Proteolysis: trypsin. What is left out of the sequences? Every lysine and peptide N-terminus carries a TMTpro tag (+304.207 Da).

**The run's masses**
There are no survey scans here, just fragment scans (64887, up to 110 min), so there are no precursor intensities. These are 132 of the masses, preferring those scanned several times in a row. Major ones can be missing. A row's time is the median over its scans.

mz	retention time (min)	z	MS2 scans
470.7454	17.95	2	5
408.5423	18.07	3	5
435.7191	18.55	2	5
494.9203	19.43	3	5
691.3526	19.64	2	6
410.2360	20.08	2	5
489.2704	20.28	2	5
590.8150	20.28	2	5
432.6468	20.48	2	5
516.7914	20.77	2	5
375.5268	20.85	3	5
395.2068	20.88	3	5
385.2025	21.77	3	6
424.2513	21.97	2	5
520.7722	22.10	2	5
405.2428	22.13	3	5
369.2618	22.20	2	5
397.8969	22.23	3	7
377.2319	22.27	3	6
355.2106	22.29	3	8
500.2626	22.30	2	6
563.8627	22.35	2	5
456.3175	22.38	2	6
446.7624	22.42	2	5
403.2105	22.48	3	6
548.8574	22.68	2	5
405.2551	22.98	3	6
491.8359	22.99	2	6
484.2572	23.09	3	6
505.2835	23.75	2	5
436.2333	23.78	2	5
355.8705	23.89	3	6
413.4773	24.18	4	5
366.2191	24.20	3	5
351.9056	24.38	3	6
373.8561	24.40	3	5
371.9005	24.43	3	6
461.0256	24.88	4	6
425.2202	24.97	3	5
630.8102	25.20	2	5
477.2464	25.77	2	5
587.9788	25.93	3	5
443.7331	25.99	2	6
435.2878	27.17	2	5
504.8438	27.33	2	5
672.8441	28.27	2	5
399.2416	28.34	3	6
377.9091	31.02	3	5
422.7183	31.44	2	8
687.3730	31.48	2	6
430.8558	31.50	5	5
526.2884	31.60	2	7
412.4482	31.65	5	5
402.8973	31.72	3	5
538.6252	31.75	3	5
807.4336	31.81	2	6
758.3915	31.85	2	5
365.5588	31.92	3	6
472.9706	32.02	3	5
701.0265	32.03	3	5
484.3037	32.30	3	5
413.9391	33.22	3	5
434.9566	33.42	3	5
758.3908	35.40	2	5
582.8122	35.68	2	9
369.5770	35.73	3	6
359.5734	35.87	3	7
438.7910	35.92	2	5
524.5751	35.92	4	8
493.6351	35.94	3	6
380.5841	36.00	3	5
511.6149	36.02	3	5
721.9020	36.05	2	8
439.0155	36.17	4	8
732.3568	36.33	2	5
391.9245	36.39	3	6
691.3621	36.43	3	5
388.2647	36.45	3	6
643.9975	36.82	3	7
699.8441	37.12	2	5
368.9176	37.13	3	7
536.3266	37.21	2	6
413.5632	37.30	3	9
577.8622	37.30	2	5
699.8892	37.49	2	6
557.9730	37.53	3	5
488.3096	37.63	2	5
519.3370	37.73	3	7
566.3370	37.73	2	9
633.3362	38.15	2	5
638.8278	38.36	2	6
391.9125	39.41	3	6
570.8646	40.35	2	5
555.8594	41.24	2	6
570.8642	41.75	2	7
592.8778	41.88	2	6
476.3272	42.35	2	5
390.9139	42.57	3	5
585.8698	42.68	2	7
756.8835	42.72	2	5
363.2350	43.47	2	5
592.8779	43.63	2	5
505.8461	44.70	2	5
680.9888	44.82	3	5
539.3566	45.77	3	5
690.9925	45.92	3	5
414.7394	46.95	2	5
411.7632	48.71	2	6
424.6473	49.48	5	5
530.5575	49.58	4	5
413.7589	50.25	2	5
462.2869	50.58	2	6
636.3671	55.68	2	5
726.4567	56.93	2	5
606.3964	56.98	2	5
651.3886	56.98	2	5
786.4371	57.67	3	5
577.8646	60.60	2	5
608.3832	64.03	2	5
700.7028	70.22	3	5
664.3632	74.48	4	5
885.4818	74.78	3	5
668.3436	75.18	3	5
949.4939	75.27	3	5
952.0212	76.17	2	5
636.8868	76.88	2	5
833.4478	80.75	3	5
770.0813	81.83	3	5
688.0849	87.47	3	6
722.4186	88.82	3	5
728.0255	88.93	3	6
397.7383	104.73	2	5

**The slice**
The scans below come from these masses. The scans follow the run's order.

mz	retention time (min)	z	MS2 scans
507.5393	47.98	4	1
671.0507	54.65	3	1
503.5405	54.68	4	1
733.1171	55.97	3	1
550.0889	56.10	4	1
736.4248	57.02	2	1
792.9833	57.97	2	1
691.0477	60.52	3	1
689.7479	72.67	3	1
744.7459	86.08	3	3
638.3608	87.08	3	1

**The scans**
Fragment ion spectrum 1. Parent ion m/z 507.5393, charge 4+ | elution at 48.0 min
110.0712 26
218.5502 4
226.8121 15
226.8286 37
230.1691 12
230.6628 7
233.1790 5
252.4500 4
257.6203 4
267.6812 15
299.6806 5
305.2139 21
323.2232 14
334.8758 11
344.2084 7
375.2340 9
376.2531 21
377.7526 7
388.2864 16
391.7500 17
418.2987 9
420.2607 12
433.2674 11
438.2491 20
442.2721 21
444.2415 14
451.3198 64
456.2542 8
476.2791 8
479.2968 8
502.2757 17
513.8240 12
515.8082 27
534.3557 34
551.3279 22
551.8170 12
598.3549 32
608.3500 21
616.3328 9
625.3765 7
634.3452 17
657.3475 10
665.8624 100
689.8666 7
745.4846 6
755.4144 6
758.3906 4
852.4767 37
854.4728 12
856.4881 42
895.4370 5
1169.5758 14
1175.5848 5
Suggested sequence: RIAHTFANDVM[+15.9949]K, probability 99%
Fragment ions: {"110.0712": "imm(H)", "267.6812": "y2-CH4SO++", "299.6806": "y2++", "305.2139": "intact tag", "323.2232": "b3++", "344.2084": "b6+++", "391.7500": "b4++", "433.2674": "b5-H2O++", "442.2721": "b5++", "444.2415": "b9+++", "451.3198": "y1+", "515.8082": "b6++", "534.3557": "y2-CH4SO+", "551.3279": "b7++", "598.3549": "y2+", "608.3500": "b8++", "657.3475": "b9-NH3++", "665.8624": "b9++"}

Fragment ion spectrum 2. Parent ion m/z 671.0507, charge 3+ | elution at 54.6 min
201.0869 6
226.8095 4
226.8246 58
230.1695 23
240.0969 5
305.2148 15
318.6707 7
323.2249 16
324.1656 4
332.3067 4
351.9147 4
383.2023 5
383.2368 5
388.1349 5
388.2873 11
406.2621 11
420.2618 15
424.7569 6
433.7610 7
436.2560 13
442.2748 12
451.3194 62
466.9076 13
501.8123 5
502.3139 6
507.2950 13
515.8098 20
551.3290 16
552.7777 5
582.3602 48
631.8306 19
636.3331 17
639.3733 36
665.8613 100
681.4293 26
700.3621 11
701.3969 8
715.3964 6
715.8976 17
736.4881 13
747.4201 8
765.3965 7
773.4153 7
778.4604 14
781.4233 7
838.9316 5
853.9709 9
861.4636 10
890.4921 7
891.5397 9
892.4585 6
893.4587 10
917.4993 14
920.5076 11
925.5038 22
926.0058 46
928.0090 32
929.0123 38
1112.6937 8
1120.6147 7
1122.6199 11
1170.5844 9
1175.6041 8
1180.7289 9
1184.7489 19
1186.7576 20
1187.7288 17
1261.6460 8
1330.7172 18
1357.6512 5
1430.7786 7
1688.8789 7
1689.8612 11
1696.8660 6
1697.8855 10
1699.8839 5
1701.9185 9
Compared with scan 1, the neutral mass is about 16.00 Da lighter. Recurring here: scan 1's b3++, b5++, b6++, b7++, b9++ and y1+. Moved by the same mass: that scan's y2+ to 582.3602.
Suggested sequence: RIAHTFANDVMK, probability 99%
Fragment ions: {"305.2148": "intact tag", "323.2249": "b3++", "383.2368": "b4-NH3++", "433.7610": "b5-NH3++", "442.2748": "b5++", "451.3194": "y1+", "507.2950": "b6-NH3++", "515.8098": "b6++", "551.3290": "b7++", "582.3602": "y2+", "665.8613": "b9++", "681.4293": "y3+", "715.3964": "b10++", "1330.7172": "b9+"}

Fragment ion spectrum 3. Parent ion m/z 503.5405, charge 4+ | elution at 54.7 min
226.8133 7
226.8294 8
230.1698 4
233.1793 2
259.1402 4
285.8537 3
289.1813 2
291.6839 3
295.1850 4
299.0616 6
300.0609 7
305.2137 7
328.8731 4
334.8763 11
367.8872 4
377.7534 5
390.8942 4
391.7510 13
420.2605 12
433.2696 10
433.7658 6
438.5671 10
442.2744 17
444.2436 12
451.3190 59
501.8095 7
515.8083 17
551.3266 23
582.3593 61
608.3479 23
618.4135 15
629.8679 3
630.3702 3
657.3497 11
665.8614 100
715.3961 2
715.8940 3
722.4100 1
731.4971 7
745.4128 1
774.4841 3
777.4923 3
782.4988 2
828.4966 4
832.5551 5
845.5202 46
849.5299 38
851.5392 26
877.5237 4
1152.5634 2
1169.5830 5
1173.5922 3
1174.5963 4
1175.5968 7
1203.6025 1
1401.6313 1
Same neutral mass as scan 2, at another charge and at about the same time. Shared peaks include scan 2's b5++, b6++, b7++, b9++, b10++, y1+ and y2+.
Suggested sequence: RIAHTFANDVMK, probability 99%
Fragment ions: {"291.6839": "y2++", "295.1850": "b5+++", "305.2137": "intact tag", "367.8872": "b7+++", "391.7510": "b4++", "433.2696": "b5-H2O++", "433.7658": "b5-NH3++", "442.2744": "b5++", "444.2436": "b9+++", "451.3190": "y1+", "515.8083": "b6++", "551.3266": "b7++", "582.3593": "y2+", "608.3479": "b8++", "657.3497": "b9-NH3++", "665.8614": "b9++", "715.3961": "b10++", "715.8940": "b10++ M+1", "782.4988": "b4+"}

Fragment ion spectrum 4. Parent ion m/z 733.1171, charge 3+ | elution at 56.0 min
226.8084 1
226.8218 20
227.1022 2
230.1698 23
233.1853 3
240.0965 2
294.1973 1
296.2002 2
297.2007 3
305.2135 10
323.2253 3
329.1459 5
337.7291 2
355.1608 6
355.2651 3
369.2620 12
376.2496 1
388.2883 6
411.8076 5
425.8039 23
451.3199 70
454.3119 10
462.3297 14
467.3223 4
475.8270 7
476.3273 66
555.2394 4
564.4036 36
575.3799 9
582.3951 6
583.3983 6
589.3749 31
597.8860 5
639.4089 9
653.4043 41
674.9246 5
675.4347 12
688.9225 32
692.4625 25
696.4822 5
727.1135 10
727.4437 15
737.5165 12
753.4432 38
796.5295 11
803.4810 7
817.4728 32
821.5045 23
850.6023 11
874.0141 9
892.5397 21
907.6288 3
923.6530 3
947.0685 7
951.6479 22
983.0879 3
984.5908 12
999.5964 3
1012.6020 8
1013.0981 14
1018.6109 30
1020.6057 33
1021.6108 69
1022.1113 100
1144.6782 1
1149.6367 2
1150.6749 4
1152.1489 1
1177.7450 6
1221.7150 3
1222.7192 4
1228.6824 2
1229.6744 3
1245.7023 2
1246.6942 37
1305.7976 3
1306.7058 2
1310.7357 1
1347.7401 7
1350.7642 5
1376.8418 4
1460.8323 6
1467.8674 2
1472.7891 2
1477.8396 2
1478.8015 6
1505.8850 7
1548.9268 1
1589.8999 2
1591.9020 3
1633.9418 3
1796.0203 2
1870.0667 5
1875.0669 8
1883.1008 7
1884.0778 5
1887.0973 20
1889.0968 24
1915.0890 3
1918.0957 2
Suggested sequence: KLTPEQAEQIK, probability 99%
Fragment ions: {"227.1022": "internal PE", "305.2135": "intact tag", "329.1459": "internal EQA", "355.1608": "internal PEQ", "369.2620": "b1++", "425.8039": "b2++", "451.3199": "y1+", "467.3223": "b3-H2O++", "476.3273": "b3++", "555.2394": "internal PEQAE", "564.4036": "y2+", "589.3749": "b5++", "653.4043": "b6++", "675.4347": "y3-NH3+", "688.9225": "b7++", "692.4625": "y3+", "727.1135": "p-H2O+++", "727.4437": "p-NH3+++", "737.5165": "b1+", "753.4432": "b8++", "817.4728": "b9++", "821.5045": "y4+", "850.6023": "b2+", "874.0141": "b10++", "892.5397": "y5+", "923.6530": "a3+", "951.6479": "b3+", "1020.6057": "y6+", "1149.6367": "y7+", "1177.7450": "b5+", "1228.6824": "y8-H2O+", "1229.6744": "y8-NH3+", "1246.6942": "y8+", "1305.7976": "b6+", "1347.7401": "y9+", "1376.8418": "b7+", "1460.8323": "y10+", "1505.8850": "b8+", "1633.9418": "b9+"}

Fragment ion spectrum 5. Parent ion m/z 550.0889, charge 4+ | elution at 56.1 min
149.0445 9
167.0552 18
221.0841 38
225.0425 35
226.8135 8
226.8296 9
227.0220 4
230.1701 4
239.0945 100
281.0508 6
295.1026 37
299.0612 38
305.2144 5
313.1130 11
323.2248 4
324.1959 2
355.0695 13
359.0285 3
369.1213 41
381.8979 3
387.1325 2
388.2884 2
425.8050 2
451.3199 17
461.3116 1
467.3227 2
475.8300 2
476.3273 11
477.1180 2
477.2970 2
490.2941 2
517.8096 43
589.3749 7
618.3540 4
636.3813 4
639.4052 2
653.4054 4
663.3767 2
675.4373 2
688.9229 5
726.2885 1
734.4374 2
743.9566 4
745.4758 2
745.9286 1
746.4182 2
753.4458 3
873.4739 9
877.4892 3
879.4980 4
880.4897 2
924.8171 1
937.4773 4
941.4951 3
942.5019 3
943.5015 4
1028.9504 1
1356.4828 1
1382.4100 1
Same neutral mass as scan 4, in a different charge state and at about the same time. Shared peaks include scan 4's b2++, b3++, b5++, b6++, b7++, b8++ and y1+.
Suggested sequence: KLTPEQAEQIK, probability 90%
Fragment ions: {"305.2144": "intact tag", "425.8050": "b2++", "451.3199": "y1+", "467.3227": "b3-H2O++", "476.3273": "b3++", "589.3749": "b5++", "653.4054": "b6++", "675.4373": "y3-NH3+", "688.9229": "b7++", "753.4458": "b8++"}

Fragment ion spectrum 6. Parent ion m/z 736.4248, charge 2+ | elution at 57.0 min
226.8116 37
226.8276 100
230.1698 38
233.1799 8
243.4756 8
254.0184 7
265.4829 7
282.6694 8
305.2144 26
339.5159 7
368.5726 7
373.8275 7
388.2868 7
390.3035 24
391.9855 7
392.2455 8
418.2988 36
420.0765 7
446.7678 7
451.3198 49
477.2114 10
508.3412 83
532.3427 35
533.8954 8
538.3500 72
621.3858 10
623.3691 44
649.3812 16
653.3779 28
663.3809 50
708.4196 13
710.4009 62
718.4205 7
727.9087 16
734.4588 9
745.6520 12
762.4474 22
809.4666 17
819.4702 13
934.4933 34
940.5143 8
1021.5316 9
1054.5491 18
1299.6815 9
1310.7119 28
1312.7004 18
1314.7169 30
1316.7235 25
Suggested sequence: INMVGN[+0.9840]SK, probability 99%
Fragment ions: {"305.2144": "intact tag", "390.3035": "a1+", "418.2988": "b1+", "451.3198": "y1+", "532.3427": "b2+", "538.3500": "y2+", "653.3779": "y3+", "663.3809": "b3+", "710.4009": "y4+", "727.9087": "p-NH3++", "734.4588": "a4+", "762.4474": "b4+", "809.4666": "y5+", "819.4702": "b5+", "934.4933": "b6+", "940.5143": "y6+", "1021.5316": "b7+", "1054.5491": "y7+"}

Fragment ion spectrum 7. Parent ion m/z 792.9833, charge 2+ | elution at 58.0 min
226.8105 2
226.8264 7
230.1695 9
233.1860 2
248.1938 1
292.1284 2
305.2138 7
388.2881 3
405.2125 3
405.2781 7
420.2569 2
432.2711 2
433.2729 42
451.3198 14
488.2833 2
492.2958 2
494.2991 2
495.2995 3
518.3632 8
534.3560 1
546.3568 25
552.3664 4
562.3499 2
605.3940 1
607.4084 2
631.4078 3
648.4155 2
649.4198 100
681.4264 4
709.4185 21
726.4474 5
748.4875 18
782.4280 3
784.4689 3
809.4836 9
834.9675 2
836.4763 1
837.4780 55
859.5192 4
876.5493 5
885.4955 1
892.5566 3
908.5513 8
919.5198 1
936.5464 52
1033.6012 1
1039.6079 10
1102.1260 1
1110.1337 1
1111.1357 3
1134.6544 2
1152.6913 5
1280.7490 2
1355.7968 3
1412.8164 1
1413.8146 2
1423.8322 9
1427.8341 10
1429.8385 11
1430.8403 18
Suggested sequence: QIYQVPTK, probability 99%
Fragment ions: {"292.1284": "internal YQ", "305.2138": "intact tag", "405.2125": "internal IYQ", "405.2781": "a1+", "433.2729": "b1+", "451.3198": "y1+", "518.3632": "a2+", "534.3560": "y2-H2O+", "546.3568": "b2+", "552.3664": "y2+", "631.4078": "y3-H2O+", "649.4198": "y3+", "681.4264": "a3+", "709.4185": "b3+", "748.4875": "y4+", "784.4689": "p-NH3++", "809.4836": "a4+", "837.4780": "b4+", "859.5192": "y5-NH3+", "876.5493": "y5+", "908.5513": "a5+", "919.5198": "b5-NH3+", "936.5464": "b5+", "1033.6012": "b6+", "1039.6079": "y6+", "1134.6544": "b7+", "1152.6913": "y7+"}

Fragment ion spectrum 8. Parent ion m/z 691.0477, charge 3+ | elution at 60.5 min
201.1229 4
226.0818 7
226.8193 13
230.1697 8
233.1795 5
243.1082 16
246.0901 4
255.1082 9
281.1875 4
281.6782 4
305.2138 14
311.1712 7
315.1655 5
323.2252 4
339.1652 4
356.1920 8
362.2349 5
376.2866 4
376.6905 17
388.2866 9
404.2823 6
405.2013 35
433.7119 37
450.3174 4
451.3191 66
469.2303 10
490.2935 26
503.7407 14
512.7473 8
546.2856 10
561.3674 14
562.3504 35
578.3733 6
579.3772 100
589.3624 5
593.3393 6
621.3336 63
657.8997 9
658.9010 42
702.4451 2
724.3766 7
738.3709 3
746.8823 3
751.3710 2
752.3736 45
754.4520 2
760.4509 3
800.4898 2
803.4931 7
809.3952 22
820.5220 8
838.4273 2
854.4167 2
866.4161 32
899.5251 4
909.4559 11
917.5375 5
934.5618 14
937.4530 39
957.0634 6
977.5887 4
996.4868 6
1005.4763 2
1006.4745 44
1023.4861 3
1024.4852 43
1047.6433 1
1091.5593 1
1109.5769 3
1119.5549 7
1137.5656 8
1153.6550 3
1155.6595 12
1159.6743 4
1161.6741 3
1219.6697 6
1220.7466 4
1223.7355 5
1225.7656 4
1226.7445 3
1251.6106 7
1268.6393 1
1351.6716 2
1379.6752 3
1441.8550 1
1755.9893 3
Suggested sequence: GQMMGGASINQIQK, probability 99%
Fragment ions: {"201.1229": "internal SI", "243.1082": "internal NQ", "246.0901": "internal MGG", "281.6782": "y2-NH3++", "305.2138": "intact tag", "315.1655": "internal SIN", "356.1920": "internal INQ", "362.2349": "b1+", "451.3191": "y1+", "490.2935": "b2+", "561.3674": "y2-H2O+", "562.3504": "y2-NH3+", "579.3772": "y2+", "593.3393": "a3+", "621.3336": "b3+", "724.3766": "a4+", "752.3736": "b4+", "803.4931": "y4-NH3+", "809.3952": "b5+", "820.5220": "y4+", "838.4273": "a6+", "866.4161": "b6+", "909.4559": "a7+", "917.5375": "y5-NH3+", "934.5618": "y5+", "937.4530": "b7+", "996.4868": "a8+", "1006.4745": "b8-H2O+", "1024.4852": "b8+", "1047.6433": "y6+", "1109.5769": "a9+", "1119.5549": "b9-H2O+", "1137.5656": "b9+", "1251.6106": "b10+", "1351.6716": "a11+", "1379.6752": "b11+"}

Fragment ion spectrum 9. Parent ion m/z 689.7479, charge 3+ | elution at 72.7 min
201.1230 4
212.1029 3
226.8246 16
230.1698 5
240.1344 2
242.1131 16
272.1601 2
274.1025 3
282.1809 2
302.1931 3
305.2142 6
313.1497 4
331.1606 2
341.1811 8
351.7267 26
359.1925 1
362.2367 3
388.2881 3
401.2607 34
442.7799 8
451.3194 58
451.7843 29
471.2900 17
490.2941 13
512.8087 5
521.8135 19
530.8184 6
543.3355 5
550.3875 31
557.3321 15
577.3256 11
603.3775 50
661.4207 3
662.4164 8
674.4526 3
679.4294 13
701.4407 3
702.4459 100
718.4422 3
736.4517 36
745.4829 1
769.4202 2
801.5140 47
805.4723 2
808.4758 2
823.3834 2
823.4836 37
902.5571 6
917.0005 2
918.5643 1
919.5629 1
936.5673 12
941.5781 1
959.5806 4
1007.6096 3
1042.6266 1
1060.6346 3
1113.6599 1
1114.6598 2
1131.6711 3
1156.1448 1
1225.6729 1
Suggested sequence: GAGLVVTGTALSGEVK, probability 99%
Fragment ions: {"201.1230": "internal VT", "272.1601": "internal ALS", "274.1025": "internal SGE", "305.2142": "intact tag", "331.1606": "internal TGTA", "359.1925": "internal VTGT", "362.2367": "b1+", "451.3194": "y1+", "490.2941": "b3+", "550.3875": "y2+", "603.3775": "b4+", "661.4207": "y3-H2O+", "674.4526": "a5+", "679.4294": "y3+", "702.4459": "b5+", "718.4422": "y4-H2O+", "736.4517": "y4+", "801.5140": "b6+", "805.4723": "y5-H2O+", "823.4836": "y5+", "902.5571": "b7+", "918.5643": "y6-H2O+", "919.5629": "y6-H2O+ M+1", "936.5673": "y6+", "941.5781": "b8-H2O+", "959.5806": "b8+", "1007.6096": "y7+", "1042.6266": "b9-H2O+", "1060.6346": "b9+", "1113.6599": "b10-H2O+", "1114.6598": "b10-H2O+ M+1", "1131.6711": "b10+"}

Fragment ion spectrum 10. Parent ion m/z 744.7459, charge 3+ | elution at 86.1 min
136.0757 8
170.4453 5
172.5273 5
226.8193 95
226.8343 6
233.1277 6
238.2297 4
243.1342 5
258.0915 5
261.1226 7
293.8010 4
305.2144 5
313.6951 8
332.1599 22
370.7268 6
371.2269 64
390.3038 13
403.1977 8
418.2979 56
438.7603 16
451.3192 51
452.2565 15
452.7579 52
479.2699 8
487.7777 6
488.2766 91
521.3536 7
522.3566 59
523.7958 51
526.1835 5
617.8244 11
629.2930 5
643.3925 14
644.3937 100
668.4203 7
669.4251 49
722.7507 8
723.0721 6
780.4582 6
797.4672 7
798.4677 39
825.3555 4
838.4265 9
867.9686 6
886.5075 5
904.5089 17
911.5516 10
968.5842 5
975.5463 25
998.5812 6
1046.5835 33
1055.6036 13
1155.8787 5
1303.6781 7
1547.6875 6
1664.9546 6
Suggested sequence: IPEPYAAMGSLEFAK, probability 99%
Fragment ions: {"136.0757": "imm(Y)", "233.1277": "internal PY-CO", "243.1342": "internal LE", "261.1226": "internal PY", "305.2144": "intact tag", "332.1599": "internal PYA", "390.3038": "a1+", "403.1977": "internal PYAA", "418.2979": "b1+", "451.3192": "y1+", "522.3566": "y2+", "629.2930": "internal PEPYAA", "644.3937": "b3+", "669.4251": "y3+", "780.4582": "y4-H2O+", "798.4677": "y4+", "904.5089": "b5+", "911.5516": "y5+", "975.5463": "b6+", "998.5812": "y6+", "1046.5835": "b7+", "1055.6036": "y7+", "1303.6781": "b10-H2O+"}

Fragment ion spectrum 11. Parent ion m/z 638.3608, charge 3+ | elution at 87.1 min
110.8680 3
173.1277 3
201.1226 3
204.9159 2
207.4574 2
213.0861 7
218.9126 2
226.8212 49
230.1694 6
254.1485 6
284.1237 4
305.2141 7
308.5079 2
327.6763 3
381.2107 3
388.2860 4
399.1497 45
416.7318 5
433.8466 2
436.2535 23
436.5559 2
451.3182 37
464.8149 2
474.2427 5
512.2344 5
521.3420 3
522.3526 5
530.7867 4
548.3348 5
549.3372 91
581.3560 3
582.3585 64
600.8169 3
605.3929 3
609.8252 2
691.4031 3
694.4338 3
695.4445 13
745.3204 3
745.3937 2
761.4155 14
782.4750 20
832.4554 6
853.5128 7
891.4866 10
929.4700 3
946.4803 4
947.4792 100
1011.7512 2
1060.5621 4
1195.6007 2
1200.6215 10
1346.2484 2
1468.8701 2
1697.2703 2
Suggested sequence: MIPDADLASLMK, probability 99%
Fragment ions: {"173.1277": "internal SL-CO", "201.1226": "internal SL", "213.0861": "internal PD", "284.1237": "internal PDA", "305.2141": "intact tag", "399.1497": "internal PDAD", "436.2535": "b1+", "451.3182": "y1+", "512.2344": "internal PDADL", "521.3420": "a2+", "549.3372": "b2+", "582.3585": "y2+", "695.4445": "y3+", "761.4155": "b4+", "782.4750": "y4+", "832.4554": "b5+", "853.5128": "y5+", "929.4700": "b6-H2O+", "947.4792": "b6+", "1060.5621": "b7+", "1200.6215": "b9-H2O+"}

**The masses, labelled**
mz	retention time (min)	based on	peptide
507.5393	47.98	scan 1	RIAHTFANDVM[+15.9949]K
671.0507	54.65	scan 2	RIAHTFANDVMK
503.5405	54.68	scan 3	RIAHTFANDVMK
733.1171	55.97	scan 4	KLTPEQAEQIK
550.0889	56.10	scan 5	KLTPEQAEQIK
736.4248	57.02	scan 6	INMVGN[+0.9840]SK
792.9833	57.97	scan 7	QIYQVPTK
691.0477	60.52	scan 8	GQMMGGASINQIQK
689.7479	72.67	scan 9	GAGLVVTGTALSGEVK
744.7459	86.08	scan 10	IPEPYAAMGSLEFAK
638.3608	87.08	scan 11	MIPDADLASLMK